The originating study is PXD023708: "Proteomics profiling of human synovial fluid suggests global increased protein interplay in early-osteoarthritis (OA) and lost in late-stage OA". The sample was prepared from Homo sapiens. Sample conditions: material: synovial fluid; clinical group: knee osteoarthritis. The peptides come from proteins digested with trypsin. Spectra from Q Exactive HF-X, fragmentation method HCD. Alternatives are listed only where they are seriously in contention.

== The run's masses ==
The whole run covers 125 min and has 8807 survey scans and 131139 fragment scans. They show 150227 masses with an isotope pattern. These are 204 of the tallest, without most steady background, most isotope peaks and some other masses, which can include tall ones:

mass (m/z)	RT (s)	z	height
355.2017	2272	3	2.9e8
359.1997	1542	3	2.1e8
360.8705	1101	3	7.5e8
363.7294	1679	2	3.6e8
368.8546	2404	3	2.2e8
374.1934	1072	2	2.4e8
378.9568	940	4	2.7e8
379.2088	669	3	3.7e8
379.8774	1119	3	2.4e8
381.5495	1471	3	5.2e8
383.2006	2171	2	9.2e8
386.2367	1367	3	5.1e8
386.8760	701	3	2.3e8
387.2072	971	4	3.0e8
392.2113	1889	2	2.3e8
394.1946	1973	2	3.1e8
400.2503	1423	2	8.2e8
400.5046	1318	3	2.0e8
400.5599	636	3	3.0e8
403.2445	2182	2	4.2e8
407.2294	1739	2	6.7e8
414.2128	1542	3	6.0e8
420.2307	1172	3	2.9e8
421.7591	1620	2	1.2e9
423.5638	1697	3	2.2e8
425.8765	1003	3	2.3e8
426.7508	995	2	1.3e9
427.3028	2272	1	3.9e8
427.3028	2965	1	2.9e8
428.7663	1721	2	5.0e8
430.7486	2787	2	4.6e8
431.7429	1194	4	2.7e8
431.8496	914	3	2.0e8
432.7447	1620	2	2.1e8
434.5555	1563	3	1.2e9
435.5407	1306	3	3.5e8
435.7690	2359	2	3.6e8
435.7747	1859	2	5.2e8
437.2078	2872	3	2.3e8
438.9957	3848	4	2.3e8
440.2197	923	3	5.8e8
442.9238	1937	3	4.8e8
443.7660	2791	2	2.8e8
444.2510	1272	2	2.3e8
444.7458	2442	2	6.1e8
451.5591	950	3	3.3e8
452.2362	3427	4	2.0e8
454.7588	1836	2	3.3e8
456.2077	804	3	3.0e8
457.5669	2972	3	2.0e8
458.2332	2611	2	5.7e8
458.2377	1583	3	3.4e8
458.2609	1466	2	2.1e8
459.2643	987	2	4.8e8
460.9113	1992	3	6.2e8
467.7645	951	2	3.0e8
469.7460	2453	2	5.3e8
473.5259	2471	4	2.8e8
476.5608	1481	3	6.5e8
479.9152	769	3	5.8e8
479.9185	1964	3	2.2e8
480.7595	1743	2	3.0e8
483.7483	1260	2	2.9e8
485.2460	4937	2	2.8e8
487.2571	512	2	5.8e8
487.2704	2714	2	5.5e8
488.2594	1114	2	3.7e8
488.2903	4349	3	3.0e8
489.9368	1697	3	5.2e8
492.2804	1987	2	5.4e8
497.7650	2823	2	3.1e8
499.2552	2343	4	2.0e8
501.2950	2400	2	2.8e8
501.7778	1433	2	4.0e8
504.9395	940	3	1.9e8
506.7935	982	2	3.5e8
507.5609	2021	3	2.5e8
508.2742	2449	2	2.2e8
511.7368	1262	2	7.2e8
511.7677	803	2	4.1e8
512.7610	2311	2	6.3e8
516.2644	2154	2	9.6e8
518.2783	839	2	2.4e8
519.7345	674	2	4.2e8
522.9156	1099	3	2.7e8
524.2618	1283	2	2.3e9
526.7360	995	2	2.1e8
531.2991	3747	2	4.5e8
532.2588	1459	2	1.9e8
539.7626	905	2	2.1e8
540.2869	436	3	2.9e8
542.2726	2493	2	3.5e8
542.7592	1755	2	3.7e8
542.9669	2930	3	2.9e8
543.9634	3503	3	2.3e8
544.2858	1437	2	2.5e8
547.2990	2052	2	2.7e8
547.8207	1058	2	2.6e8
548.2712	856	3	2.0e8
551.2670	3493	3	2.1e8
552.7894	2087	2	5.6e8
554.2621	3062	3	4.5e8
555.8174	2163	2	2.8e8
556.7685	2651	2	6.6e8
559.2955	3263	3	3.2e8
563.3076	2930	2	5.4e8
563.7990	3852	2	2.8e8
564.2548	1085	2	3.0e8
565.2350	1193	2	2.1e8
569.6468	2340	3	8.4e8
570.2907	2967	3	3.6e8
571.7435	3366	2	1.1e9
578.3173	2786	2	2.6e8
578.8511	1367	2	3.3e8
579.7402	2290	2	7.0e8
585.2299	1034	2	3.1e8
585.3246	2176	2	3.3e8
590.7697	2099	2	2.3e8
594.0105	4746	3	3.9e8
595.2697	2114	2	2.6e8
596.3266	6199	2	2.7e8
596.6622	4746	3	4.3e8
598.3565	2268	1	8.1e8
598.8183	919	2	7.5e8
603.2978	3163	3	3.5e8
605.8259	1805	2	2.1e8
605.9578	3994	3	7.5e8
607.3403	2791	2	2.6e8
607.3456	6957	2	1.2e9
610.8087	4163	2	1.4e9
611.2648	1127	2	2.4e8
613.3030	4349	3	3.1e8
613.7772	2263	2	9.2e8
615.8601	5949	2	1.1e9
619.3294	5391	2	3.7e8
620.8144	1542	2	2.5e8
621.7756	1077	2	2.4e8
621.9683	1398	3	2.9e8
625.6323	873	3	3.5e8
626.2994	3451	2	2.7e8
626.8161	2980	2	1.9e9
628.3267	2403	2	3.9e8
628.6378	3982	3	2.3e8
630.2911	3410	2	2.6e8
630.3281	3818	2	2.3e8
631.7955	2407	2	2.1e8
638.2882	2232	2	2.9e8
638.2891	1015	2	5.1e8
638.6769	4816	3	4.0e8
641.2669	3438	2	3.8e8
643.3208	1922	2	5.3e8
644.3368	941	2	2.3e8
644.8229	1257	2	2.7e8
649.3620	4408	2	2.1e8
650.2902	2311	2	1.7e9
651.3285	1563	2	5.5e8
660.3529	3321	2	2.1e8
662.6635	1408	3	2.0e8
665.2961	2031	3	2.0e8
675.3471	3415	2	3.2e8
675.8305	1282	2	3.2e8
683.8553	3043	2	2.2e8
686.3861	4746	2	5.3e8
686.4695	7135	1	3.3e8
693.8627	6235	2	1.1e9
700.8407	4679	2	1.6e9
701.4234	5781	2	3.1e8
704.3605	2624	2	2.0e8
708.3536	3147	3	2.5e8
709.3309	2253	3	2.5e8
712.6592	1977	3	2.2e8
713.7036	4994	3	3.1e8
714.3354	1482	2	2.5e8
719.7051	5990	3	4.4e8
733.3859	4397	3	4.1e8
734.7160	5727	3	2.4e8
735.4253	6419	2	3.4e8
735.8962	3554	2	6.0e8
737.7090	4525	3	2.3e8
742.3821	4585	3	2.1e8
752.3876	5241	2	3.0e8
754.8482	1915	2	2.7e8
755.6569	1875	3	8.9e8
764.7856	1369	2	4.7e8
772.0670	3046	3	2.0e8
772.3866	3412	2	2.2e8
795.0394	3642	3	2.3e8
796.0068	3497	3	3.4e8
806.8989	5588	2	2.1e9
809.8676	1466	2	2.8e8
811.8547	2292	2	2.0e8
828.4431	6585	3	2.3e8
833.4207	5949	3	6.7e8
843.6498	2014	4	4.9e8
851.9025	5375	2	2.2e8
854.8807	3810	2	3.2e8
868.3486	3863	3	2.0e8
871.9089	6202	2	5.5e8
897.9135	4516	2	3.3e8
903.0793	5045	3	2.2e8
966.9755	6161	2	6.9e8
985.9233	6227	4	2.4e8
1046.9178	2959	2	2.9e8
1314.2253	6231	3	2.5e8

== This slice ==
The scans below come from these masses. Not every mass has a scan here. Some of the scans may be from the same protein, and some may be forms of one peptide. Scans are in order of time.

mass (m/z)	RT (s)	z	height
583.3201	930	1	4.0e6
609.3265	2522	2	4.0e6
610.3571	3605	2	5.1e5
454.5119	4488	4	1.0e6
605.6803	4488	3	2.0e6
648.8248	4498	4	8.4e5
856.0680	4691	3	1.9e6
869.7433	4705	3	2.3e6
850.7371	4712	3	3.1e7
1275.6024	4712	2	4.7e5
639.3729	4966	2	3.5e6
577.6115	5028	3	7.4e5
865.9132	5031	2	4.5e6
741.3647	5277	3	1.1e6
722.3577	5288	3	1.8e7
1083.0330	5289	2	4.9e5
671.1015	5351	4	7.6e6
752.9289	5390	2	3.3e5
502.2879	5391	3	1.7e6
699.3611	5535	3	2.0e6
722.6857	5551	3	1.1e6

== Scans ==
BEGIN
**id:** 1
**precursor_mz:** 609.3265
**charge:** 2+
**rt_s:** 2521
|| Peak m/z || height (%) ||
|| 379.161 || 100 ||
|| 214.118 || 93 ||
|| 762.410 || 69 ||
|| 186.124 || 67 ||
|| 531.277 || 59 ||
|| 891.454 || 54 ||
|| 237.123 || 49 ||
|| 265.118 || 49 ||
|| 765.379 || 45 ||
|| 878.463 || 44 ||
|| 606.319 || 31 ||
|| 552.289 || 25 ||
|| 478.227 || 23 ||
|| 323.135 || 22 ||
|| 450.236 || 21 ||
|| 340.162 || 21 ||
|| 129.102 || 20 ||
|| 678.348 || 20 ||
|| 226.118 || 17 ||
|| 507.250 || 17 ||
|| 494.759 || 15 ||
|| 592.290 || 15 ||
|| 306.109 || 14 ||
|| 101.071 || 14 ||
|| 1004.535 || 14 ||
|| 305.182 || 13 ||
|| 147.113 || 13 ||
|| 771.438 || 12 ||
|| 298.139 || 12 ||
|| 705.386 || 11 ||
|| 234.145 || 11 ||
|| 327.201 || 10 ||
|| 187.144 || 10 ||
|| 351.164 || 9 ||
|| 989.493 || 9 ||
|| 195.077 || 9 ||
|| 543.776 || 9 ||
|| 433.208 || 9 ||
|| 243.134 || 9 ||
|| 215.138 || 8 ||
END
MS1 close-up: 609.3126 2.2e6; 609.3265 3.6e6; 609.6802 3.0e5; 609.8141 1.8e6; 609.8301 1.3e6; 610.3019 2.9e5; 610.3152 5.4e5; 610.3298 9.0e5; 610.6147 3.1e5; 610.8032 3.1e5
Suggested sequence: GGVLEGVVTSGSR
Confidence: high
Competing matches: -
Protein: Complement factor D (CFD, P00746)
Peak assignments:
mz,ion
507.250,y5
606.319,y6
705.386,y7
762.410,y8
891.454,y9
1004.535,y10
214.118,b3
327.201,b4
186.124,a3

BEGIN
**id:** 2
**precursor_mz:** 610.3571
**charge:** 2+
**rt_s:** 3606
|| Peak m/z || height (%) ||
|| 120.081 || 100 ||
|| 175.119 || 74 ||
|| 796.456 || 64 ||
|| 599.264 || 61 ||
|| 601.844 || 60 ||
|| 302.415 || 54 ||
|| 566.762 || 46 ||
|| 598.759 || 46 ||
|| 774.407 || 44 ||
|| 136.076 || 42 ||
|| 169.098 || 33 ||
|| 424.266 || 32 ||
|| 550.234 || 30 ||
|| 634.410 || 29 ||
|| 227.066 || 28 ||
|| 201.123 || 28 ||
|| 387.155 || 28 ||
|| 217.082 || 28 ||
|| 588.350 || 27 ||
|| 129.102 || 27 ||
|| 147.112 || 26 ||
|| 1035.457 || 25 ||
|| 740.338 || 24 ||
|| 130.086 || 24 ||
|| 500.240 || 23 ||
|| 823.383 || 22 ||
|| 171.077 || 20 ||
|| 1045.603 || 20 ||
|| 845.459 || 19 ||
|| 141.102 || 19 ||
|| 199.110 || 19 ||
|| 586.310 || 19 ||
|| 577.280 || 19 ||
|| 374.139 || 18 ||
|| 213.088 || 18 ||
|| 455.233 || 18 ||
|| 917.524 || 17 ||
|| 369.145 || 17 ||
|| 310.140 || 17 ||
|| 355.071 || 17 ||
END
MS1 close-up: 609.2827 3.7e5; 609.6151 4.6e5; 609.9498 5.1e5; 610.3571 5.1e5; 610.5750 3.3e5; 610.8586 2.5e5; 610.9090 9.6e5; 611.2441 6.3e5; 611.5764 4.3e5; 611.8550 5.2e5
Suggested sequence: PAVRPLPWQR
Confidence: high
Competing matches: -
Protein: Complement factor D (CFD, P00746)
Peak assignments:
mz,ion
175.119,y1
586.310,y4
796.456,y6
169.098,b2
424.266,b4
634.410,b6
917.524,b8
1045.603,b9
141.102,a2
601.844,prec-NH3^2

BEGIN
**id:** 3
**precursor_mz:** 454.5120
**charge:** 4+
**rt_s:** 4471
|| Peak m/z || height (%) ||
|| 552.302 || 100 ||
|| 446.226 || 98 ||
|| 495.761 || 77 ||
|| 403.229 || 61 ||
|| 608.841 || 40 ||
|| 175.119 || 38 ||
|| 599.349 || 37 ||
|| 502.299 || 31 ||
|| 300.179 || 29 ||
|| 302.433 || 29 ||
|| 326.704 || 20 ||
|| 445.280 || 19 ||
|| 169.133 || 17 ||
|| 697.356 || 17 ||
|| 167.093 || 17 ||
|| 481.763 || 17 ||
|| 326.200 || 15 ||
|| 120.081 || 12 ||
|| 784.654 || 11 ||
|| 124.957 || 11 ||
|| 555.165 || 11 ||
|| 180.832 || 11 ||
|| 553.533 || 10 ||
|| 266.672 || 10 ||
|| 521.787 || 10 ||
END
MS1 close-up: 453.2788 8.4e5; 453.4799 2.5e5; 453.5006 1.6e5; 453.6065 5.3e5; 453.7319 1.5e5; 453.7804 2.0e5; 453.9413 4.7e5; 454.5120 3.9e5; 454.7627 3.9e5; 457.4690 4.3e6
Suggested sequence: RPDSLQH[+57.0215]VLLPVLDR
Confidence: medium
Competing matches: -
Protein: Complement factor D (CFD, P00746), if the peptide is right
Peak assignments:
mz,ion
175.119,y1
403.229,y3
502.299,y4
599.349,y5
300.179,y5^2
697.356,b6
446.226,b7^2
495.761,b8^2
552.302,b9^2
608.841,b10^2

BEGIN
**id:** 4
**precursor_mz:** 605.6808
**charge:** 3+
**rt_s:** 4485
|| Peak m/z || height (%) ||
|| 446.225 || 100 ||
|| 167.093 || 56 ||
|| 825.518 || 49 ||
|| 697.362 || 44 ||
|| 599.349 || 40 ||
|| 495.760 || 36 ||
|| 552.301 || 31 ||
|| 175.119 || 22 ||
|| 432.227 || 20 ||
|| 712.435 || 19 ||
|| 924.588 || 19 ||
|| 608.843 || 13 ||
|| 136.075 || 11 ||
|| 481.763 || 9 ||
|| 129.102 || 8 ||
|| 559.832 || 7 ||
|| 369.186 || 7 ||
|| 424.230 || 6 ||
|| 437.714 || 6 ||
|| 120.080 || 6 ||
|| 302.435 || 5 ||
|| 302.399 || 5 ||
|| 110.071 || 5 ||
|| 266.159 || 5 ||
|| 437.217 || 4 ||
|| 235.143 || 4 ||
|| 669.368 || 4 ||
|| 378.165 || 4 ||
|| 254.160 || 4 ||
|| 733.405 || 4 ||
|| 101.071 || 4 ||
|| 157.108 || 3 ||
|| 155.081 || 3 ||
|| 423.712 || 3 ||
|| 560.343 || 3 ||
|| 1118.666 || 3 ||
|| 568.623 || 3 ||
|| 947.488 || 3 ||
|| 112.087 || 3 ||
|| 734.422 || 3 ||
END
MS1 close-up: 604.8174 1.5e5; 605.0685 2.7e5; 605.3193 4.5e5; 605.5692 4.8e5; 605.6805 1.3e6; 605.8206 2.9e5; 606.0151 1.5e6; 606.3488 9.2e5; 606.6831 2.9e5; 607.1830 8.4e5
Suggested sequence: RPDSLQH[+57.0215]VLLPVLDR
Confidence: fairly high
Competing matches: -
Protein: Complement factor D (CFD, P00746)
Peak assignments:
mz,ion
175.119,y1
599.349,y5
712.435,y6
825.518,y7
924.588,y8
1118.666,y9
559.832,y9^2
254.160,b2
369.186,b3
697.362,b6
446.225,b7^2
495.760,b8^2
552.301,b9^2
608.843,b10^2
157.108,y1-H2O
437.217,b7-H2O^2
437.714,b7-NH3^2
669.368,a6
101.071,immonium Q
110.071,immonium H
112.087,immonium R-NH3

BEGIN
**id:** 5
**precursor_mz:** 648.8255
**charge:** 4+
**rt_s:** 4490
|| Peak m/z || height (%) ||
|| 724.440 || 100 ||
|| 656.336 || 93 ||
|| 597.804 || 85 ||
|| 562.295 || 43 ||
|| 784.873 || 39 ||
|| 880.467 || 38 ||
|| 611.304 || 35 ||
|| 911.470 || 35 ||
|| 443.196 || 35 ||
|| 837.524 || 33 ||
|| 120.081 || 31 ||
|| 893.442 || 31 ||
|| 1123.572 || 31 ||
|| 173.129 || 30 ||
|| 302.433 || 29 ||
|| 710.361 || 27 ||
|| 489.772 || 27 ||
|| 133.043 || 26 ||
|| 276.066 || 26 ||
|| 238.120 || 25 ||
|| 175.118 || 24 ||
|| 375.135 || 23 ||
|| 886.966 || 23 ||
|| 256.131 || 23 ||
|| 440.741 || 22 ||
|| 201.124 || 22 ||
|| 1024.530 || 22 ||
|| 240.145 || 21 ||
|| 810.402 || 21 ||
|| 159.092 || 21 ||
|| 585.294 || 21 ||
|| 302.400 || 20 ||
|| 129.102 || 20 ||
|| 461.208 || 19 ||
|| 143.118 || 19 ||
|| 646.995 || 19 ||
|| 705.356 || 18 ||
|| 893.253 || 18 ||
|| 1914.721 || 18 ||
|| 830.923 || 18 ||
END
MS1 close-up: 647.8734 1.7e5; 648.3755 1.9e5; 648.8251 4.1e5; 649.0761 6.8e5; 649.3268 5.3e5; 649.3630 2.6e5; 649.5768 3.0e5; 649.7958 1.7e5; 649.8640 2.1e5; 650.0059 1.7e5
Suggested sequence: VDRDVAPGTLC[+57.0215]DVAGWGIVNH[+57.0215]AGR
Confidence: very low
Competing matches: -
Protein: Complement factor D (CFD, P00746), if the peptide is right
Peak assignments:
mz,ion
175.118,y1
611.304,y5
710.361,y6
880.467,y8
440.741,y8^2
1123.572,y10
562.295,y10^2
597.804,y11^2
784.873,y14^2
585.294,b5
656.336,b6
810.402,b8
911.470,b9
1024.530,b10
893.442,b9-H2O
276.066,internal-C[+57.0215]D
375.135,internal-C[+57.0215]DV
133.043,immonium C(cam)
159.092,immonium W

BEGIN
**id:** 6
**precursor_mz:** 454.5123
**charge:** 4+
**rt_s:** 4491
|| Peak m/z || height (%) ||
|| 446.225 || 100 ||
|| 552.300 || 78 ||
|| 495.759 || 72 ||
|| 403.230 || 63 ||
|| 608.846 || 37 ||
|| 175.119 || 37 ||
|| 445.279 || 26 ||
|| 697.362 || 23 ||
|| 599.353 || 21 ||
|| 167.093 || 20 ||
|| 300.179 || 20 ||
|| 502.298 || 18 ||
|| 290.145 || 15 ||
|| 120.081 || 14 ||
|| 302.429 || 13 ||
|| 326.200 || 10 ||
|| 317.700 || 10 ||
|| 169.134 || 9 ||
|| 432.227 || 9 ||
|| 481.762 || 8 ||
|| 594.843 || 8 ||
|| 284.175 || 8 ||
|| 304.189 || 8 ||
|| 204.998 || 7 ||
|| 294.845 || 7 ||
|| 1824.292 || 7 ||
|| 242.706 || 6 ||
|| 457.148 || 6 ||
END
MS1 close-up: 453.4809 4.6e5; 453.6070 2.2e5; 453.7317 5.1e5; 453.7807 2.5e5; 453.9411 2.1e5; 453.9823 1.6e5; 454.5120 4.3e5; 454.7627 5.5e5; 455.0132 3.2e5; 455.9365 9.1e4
Same neutral mass as scan 4, in a different charge state and at about the same time. Shared peaks include that scan's b6, b7^2, b8^2, b9^2, b10^2, y1 and y5.
Suggested sequence: RPDSLQH[+57.0215]VLLPVLDR
Confidence: medium
Competing matches: -
Protein: Complement factor D (CFD, P00746), if the peptide is right
Peak assignments:
mz,ion
175.119,y1
290.145,y2
403.230,y3
502.298,y4
599.353,y5
300.179,y5^2
697.362,b6
446.225,b7^2
495.759,b8^2
552.300,b9^2
608.846,b10^2

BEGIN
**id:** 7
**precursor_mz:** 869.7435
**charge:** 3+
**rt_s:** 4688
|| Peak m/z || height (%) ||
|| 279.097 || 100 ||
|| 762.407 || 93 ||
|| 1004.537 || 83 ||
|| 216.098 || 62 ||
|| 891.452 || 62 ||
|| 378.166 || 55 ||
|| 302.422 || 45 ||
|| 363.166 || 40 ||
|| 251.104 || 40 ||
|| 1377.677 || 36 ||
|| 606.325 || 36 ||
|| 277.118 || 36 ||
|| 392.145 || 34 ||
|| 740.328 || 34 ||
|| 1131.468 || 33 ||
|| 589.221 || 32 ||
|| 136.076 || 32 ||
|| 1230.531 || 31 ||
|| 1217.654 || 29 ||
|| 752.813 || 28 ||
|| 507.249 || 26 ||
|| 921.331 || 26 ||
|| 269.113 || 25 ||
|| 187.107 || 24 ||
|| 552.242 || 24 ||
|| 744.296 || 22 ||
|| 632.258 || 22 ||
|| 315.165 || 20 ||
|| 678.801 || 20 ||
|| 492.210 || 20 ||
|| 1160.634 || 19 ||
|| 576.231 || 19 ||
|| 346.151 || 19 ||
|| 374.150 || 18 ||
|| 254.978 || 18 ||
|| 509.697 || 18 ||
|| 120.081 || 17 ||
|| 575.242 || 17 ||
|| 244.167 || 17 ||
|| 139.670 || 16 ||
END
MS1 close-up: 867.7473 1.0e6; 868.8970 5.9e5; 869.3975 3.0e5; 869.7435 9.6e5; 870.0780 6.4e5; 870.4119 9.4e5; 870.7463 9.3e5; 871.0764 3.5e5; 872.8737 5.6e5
Suggested sequence: DSC[+57.0215]K[+57.0215]GDSGGPLVC[+57.0215]GGVLEGVVTSGSR
Confidence: very low
Competing matches: -
Protein: Complement factor D (CFD, P00746), if the peptide is right
Peak assignments:
mz,ion
507.249,y5
606.325,y6
762.407,y8
891.452,y9
1004.537,y10
1160.634,y12
1217.654,y13
1377.677,y14
921.331,b9
509.697,b10^2
1131.468,b11
1230.531,b12
752.813,b15^2
744.296,b15-NH3^2
346.151,internal-C[+57.0215]K[+57.0215]
374.150,internal-VC[+57.0215]GG

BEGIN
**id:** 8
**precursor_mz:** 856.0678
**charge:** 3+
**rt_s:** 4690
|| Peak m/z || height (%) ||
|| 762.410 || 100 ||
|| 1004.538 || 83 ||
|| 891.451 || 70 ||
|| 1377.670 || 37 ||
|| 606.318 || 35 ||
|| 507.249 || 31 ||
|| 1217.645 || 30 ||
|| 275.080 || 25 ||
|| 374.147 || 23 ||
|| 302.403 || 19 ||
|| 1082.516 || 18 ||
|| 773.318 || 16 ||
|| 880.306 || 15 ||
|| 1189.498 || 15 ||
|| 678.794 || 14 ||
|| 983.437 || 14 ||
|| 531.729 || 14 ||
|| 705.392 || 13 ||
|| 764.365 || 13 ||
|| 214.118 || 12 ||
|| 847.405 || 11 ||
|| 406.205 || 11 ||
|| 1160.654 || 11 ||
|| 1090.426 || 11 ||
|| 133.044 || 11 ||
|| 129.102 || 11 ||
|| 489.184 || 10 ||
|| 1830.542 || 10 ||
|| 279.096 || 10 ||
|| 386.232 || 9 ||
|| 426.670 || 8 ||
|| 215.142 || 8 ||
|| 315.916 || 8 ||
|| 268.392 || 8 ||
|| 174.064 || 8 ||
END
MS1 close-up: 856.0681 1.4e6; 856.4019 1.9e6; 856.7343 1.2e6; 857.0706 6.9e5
Suggested sequence: unassigned

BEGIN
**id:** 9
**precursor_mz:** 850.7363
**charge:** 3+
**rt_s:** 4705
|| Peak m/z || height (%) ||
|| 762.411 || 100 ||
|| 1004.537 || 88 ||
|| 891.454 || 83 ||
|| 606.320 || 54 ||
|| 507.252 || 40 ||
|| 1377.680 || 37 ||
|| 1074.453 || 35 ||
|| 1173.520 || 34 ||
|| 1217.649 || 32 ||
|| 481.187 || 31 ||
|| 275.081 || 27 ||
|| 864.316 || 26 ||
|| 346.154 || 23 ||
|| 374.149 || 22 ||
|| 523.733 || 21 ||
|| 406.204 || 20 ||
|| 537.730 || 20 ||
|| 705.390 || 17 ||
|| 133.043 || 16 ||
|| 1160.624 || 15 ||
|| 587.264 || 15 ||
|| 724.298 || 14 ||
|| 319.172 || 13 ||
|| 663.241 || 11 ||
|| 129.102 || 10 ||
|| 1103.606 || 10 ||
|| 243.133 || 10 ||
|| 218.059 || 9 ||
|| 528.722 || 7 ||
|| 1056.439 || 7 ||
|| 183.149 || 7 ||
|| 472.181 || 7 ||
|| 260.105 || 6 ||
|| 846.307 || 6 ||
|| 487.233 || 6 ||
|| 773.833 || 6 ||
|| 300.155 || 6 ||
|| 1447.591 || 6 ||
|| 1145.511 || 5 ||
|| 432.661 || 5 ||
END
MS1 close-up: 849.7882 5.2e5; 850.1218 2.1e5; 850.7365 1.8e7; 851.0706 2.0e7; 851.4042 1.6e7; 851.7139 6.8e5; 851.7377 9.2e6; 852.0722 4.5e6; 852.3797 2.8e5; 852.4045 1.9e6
Compared with scan 1, this peptide measures about 1332.55 Da heavier. Shared peaks include that scan's y5, y6, y7, y8, y9 and y10.
Suggested sequence: DSC[+57.0215]KGDSGGPLVC[+57.0215]GGVLEGVVTSGSR
Confidence: high
Competing matches: -
Protein: Complement factor D (CFD, P00746)
Peak assignments:
mz,ion
319.172,y3
406.204,y4
507.252,y5
606.320,y6
705.390,y7
762.411,y8
891.454,y9
1004.537,y10
1103.606,y11
1160.624,y12
1217.649,y13
1377.680,y14
663.241,b6
864.316,b9
432.661,b9^2
481.187,b10^2
1074.453,b11
537.730,b11^2
1173.520,b12
587.264,b12^2
1447.591,b15
724.298,b15^2
773.833,b16^2
846.307,b9-H2O
472.181,b10-H2O^2
1056.439,b11-H2O
528.722,b11-H2O^2
218.059,internal-C[+57.0215]G
243.133,internal-LE
260.105,internal-VC[+57.0215]
275.081,internal-C[+57.0215]GG
300.155,internal-LEG
346.154,internal-C[+57.0215]KG
374.149,internal-VC[+57.0215]GG
133.043,immonium C(cam)

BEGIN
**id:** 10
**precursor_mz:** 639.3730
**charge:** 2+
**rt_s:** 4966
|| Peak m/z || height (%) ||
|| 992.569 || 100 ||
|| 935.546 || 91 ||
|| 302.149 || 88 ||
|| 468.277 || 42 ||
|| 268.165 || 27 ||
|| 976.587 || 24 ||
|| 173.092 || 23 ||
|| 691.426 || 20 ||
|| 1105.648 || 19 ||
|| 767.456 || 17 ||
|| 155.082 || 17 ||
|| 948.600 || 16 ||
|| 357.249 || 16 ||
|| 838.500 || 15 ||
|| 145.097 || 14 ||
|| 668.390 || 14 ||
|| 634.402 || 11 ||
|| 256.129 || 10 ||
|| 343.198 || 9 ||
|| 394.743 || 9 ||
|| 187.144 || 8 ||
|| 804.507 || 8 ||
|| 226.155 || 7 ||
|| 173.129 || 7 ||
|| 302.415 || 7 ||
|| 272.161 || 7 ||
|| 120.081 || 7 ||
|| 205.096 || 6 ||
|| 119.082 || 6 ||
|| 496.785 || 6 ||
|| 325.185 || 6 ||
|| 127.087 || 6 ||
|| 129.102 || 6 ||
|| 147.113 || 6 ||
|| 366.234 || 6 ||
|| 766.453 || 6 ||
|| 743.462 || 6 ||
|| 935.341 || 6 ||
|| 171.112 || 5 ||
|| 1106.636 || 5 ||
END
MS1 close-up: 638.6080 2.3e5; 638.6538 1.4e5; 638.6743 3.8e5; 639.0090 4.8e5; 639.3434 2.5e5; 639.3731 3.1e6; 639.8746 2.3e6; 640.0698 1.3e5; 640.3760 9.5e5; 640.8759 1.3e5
Suggested sequence: ATLGPAVRPLPW
Confidence: high
Competing matches: -
Protein: Complement factor D (CFD, P00746)
Peak assignments:
mz,ion
205.096,y1
302.149,y2
668.390,y5
767.456,y6
838.500,y7
935.546,y8
468.277,y8^2
992.569,y9
496.785,y9^2
1105.648,y10
173.092,b2
343.198,b4
766.453,b8
976.587,b10
155.082,b2-H2O
268.165,b3-H2O
325.185,b4-H2O
145.097,a2
948.600,a10
171.112,internal-LG
272.161,internal-TLG
634.402,internal-PAVRPL

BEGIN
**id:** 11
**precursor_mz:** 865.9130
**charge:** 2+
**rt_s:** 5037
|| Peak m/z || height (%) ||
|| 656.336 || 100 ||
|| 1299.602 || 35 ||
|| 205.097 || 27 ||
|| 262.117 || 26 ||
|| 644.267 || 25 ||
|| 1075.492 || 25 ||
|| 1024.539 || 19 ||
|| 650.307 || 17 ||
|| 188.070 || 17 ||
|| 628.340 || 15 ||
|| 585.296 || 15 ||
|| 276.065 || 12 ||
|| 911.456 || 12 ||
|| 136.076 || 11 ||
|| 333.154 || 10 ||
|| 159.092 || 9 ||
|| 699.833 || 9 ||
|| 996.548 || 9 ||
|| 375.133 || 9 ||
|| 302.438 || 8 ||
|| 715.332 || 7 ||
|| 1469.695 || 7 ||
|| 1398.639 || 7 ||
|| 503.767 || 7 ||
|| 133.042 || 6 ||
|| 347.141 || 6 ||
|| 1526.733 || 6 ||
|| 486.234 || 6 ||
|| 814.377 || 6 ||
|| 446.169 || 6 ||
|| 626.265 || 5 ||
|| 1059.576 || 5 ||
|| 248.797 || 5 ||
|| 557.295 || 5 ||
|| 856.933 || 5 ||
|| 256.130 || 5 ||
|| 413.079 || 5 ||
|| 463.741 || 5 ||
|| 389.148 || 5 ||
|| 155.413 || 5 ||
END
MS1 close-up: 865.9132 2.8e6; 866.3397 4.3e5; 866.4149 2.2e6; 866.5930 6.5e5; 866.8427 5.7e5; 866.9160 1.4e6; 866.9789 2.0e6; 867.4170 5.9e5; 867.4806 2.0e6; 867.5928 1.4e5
Suggested sequence: VDRDVAPGTLC[+57.0215]DVAGW
Confidence: high
Competing matches: -
Protein: Complement factor D (CFD, P00746)
Peak assignments:
mz,ion
205.097,y1
262.117,y2
333.154,y3
1075.492,y10
486.234,b4
585.296,b5
656.336,b6
911.456,b9
1024.539,b10
1299.602,b12
650.307,b12^2
699.833,b13^2
1469.695,b14
1526.733,b15
503.767,b10-H2O^2
628.340,a6
996.548,a10
256.130,internal-PGT
276.065,internal-C[+57.0215]D
375.133,internal-C[+57.0215]DV
389.148,internal-LC[+57.0215]D
446.169,internal-C[+57.0215]DVA
644.267,internal-PGTLC[+57.0215]D
133.042,immonium C(cam)
159.092,immonium W

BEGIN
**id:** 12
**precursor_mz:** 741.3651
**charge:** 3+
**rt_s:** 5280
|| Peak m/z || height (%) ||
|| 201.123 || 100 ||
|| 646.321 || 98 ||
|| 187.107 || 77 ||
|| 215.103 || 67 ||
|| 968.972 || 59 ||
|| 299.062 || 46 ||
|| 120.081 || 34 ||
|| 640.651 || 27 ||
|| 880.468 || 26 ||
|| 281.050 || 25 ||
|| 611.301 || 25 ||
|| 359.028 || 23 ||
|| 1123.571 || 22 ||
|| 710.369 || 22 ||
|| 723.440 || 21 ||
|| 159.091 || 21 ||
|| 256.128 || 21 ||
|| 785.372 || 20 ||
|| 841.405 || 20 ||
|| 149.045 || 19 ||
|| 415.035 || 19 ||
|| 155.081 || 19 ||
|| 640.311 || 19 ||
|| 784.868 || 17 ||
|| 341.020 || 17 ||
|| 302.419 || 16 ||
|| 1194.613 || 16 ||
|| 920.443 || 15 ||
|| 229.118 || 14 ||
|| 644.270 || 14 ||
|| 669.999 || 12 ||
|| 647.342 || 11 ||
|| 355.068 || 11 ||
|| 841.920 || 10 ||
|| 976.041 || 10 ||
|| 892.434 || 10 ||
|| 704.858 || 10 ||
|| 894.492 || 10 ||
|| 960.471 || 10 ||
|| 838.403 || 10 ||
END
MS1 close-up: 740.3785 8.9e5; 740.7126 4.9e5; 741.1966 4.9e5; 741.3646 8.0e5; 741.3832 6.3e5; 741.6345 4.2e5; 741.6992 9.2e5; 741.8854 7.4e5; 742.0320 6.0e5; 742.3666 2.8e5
Suggested sequence: DVAPGTLC[+57.0215]DVAGWGIVNH[+57.0215]AGR
Confidence: medium
Competing matches: -
Protein: Complement factor D (CFD, P00746), if the peptide is right
Peak assignments:
mz,ion
611.301,y5
710.369,y6
880.468,y8
1123.571,y10
1194.613,y11
647.342,y12^2
704.858,y13^2
784.868,y14^2
841.405,y15^2
920.443,y17^2
968.972,y18^2
646.321,y18^3
669.999,y19^3
215.103,b2
960.471,b18^2
187.107,a2
256.128,internal-PGT
644.270,internal-PGTLC[+57.0215]D
159.091,immonium W
785.372,y14^2 iso1

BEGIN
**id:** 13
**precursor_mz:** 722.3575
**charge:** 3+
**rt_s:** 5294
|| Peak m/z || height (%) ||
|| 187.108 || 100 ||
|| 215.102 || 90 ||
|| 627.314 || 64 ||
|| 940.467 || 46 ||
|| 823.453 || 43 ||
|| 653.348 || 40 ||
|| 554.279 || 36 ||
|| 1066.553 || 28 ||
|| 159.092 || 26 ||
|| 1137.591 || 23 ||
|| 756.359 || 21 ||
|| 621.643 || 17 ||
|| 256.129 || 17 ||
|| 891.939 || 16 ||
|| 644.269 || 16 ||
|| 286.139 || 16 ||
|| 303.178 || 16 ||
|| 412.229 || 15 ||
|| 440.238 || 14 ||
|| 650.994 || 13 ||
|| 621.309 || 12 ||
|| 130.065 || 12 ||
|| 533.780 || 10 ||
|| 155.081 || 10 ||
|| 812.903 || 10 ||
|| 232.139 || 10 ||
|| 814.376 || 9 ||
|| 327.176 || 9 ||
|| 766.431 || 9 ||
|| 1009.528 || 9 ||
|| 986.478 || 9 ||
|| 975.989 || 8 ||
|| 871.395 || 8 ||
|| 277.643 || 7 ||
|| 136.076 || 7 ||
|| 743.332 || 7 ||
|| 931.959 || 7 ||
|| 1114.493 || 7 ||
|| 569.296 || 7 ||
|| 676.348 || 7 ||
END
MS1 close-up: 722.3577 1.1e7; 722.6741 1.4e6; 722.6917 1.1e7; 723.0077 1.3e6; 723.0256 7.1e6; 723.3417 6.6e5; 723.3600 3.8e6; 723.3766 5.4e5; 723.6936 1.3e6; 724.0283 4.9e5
Suggested sequence: DVAPGTLC[+57.0215]DVAGWGIVNHAGR
Confidence: high
Competing matches: -
Protein: Complement factor D (CFD, P00746)
Peak assignments:
mz,ion
232.139,y2
303.178,y3
440.238,y4
554.279,y5
277.643,y5^2
653.348,y6
327.176,y6^2
766.431,y7
823.453,y8
412.229,y8^2
1009.528,y9
1066.553,y10
533.780,y10^2
1137.591,y11
569.296,y11^2
676.348,y13^2
756.359,y14^2
812.903,y15^2
891.939,y17^2
940.467,y18^2
627.314,y18^3
975.989,y19^2
650.994,y19^3
215.102,b2
286.139,b3
814.376,b8
187.108,a2
155.081,internal-PG
256.129,internal-PGT
644.269,internal-PGTLC[+57.0215]D
159.092,immonium W

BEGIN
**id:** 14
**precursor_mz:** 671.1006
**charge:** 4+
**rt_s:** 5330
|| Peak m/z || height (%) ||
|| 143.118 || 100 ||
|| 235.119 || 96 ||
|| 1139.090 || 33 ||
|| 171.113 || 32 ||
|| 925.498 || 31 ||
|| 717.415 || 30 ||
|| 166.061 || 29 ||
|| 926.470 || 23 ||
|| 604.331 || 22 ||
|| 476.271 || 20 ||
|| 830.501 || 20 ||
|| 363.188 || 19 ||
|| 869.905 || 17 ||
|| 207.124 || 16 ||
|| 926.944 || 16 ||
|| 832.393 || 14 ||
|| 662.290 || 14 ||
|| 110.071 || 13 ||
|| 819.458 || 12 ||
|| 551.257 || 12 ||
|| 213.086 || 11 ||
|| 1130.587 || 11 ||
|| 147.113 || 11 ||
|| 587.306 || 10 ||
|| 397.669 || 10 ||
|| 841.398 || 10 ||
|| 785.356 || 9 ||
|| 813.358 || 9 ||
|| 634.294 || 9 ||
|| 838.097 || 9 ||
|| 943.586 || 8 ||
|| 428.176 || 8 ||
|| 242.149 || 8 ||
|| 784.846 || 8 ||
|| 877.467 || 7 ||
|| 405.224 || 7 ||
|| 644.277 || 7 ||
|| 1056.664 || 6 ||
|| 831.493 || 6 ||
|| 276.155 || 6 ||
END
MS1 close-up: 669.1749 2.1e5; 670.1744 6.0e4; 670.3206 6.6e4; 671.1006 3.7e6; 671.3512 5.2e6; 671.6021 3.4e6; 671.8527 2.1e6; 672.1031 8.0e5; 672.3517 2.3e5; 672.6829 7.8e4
Suggested sequence: AVPHPDSQPDTIDHDLLLLQLSEK
Confidence: high
Competing matches: -
Protein: Complement factor D (CFD, P00746)
Peak assignments:
mz,ion
147.113,y1
276.155,y2
363.188,y3
476.271,y4
604.331,y5
717.415,y6
830.501,y7
943.586,y8
1056.664,y9
819.458,y14^2
925.498,y16^2
1139.090,y20^2
171.113,b2
405.224,b4
832.393,b8
813.358,b15^2
869.905,b16^2
587.306,y5-NH3
143.118,a2
207.124,internal-PH-CO
213.086,internal-PD
235.119,internal-PH
242.149,internal-LQ
428.176,internal-PDSQ
662.290,internal-PHPDSQ
110.071,immonium H

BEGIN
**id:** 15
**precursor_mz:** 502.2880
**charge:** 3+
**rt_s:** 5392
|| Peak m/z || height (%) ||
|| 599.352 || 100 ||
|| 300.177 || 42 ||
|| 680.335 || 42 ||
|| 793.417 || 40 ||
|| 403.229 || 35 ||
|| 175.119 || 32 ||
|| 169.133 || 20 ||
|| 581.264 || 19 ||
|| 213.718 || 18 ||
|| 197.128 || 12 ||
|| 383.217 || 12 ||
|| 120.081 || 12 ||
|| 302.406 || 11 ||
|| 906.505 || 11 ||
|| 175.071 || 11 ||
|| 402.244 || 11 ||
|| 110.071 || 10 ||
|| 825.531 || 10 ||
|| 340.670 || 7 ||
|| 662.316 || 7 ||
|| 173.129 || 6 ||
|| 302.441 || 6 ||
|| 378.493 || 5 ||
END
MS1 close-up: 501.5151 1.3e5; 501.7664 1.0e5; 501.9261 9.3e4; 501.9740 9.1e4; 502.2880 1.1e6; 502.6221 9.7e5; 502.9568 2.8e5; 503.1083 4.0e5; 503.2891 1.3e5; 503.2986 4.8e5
Against scan 4, the neutral mass is about 310.18 Da lighter. Shared peaks include scan 4's y1, y5 and y7. Moved by the same mass, divided by the ion's charge: that scan's b8^2 to 340.670 (b6^2 here).
Suggested sequence: DSLQHVLLPVLDR
Confidence: high
Competing matches: -
Protein: Complement factor D (CFD, P00746)
Peak assignments:
mz,ion
175.119,y1
403.229,y3
599.352,y5
300.177,y5^2
825.531,y7
581.264,b5
680.335,b6
340.670,b6^2
793.417,b7
906.505,b8
662.316,b6-H2O
175.071,a2
169.133,internal-PV-CO
197.128,internal-PV
110.071,immonium H

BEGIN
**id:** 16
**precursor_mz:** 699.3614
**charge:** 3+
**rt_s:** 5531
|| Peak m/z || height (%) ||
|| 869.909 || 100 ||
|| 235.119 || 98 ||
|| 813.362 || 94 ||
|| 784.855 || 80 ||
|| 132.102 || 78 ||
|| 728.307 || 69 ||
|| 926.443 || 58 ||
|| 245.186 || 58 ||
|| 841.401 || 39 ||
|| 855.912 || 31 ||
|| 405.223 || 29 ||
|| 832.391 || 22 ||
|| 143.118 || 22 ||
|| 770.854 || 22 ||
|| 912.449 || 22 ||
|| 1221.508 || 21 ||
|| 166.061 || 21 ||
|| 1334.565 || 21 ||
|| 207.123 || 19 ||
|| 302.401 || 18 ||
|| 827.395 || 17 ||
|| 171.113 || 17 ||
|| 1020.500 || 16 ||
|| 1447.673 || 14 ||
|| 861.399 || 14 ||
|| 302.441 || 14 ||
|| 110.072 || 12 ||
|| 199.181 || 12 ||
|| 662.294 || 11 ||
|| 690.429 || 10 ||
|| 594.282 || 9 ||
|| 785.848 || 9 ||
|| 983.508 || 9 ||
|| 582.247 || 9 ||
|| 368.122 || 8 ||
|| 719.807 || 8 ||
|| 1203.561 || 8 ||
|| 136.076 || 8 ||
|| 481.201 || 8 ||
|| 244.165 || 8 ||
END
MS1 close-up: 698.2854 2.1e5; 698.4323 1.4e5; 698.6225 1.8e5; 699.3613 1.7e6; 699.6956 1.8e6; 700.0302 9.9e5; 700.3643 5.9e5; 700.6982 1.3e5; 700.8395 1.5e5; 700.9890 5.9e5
Against scan 14, the neutral mass is about 585.31 Da lighter. The peaks in common include scan 14's b2, b4, b8, b15^2 and b16^2. Moved by the same mass: scan 14's y6 to 132.102 (y1 here), y7 to 245.186 (y2 here).
Suggested sequence: AVPHPDSQPDTIDHDLLLL
Confidence: fairly high
Competing matches: -
Protein: Complement factor D (CFD, P00746)
Peak assignments:
mz,ion
132.102,y1
245.186,y2
171.113,b2
405.223,b4
832.391,b8
813.362,b15^2
869.909,b16^2
926.443,b17^2
861.399,b16-NH3^2
143.118,a2
207.123,internal-PH-CO
235.119,internal-PH
368.122,internal-DHD
481.201,internal-IDHD
110.072,immonium H

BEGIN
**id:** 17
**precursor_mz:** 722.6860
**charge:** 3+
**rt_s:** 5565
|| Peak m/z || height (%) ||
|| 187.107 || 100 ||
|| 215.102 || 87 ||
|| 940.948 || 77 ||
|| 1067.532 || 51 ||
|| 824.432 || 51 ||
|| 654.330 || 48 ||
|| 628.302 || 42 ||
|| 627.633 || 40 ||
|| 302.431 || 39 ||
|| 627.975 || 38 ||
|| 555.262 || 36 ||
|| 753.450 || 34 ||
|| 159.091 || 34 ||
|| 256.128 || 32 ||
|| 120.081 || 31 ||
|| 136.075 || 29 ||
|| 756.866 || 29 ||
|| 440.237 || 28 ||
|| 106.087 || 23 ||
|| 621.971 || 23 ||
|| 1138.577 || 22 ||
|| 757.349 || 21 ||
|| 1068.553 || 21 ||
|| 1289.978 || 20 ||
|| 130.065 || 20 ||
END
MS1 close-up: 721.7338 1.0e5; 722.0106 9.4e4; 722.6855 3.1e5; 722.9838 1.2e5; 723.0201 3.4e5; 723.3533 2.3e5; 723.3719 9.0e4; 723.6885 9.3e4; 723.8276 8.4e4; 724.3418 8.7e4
Relative to scan 13, this peptide measures about 0.99 Da heavier. Shared peaks include that scan's b2 and y4. Shifted by that mass: scan 13's y5 to 555.262, y6 to 654.330, y8 to 824.432, y10 to 1067.532, y11 to 1138.577.
Suggested sequence: DVAPGTLC[+57.0215]DVAGWGIVN[+0.9840]HAGR
Confidence: fairly high
Competing matches: -
Protein: Complement factor D (CFD, P00746)
Peak assignments:
mz,ion
440.237,y4
555.262,y5
654.330,y6
824.432,y8
1067.532,y10
1138.577,y11
756.866,y14^2
940.948,y18^2
215.102,b2
187.107,a2
256.128,internal-PGT
159.091,immonium W

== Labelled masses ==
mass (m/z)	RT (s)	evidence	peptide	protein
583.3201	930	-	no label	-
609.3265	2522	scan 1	GGVLEGVVTSGSR	CFD
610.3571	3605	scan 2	PAVRPLPWQR	CFD
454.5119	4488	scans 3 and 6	RPDSLQH[+57.0215]VLLPVLDR (uncertain)	CFD, if the peptide is right
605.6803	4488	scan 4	RPDSLQH[+57.0215]VLLPVLDR	CFD
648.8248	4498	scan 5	VDRDVAPGTLC[+57.0215]DVAGWGIVNH[+57.0215]AGR (only a guess)	CFD, if the peptide is right
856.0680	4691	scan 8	no label	-
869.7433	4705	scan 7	DSC[+57.0215]K[+57.0215]GDSGGPLVC[+57.0215]GGVLEGVVTSGSR (only a guess)	CFD, if the peptide is right
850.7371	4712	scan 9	DSC[+57.0215]KGDSGGPLVC[+57.0215]GGVLEGVVTSGSR	CFD
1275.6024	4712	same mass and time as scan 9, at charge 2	DSC[+57.0215]KGDSGGPLVC[+57.0215]GGVLEGVVTSGSR	CFD
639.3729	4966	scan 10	ATLGPAVRPLPW	CFD
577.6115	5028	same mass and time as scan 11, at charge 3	VDRDVAPGTLC[+57.0215]DVAGW	CFD
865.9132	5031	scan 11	VDRDVAPGTLC[+57.0215]DVAGW	CFD
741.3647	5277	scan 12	DVAPGTLC[+57.0215]DVAGWGIVNH[+57.0215]AGR (uncertain)	CFD, if the peptide is right
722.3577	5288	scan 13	DVAPGTLC[+57.0215]DVAGWGIVNHAGR	CFD
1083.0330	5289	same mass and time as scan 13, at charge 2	DVAPGTLC[+57.0215]DVAGWGIVNHAGR	CFD
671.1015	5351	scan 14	AVPHPDSQPDTIDHDLLLLQLSEK	CFD
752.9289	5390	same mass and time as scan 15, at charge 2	DSLQHVLLPVLDR	CFD
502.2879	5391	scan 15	DSLQHVLLPVLDR	CFD
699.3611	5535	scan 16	AVPHPDSQPDTIDHDLLLL	CFD
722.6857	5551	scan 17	DVAPGTLC[+57.0215]DVAGWGIVN[+0.9840]HAGR	CFD

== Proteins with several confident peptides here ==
- Scans 1, 2, 4, 9, 10, 11, 13, 14, 15, 16 and 17: 10 peptides of Complement factor D (CFD, P00746). These scans cover residues 100-176 and 202-227 of its 253 residues. Scans 3, 5, 6, 7 and 12 may belong here too.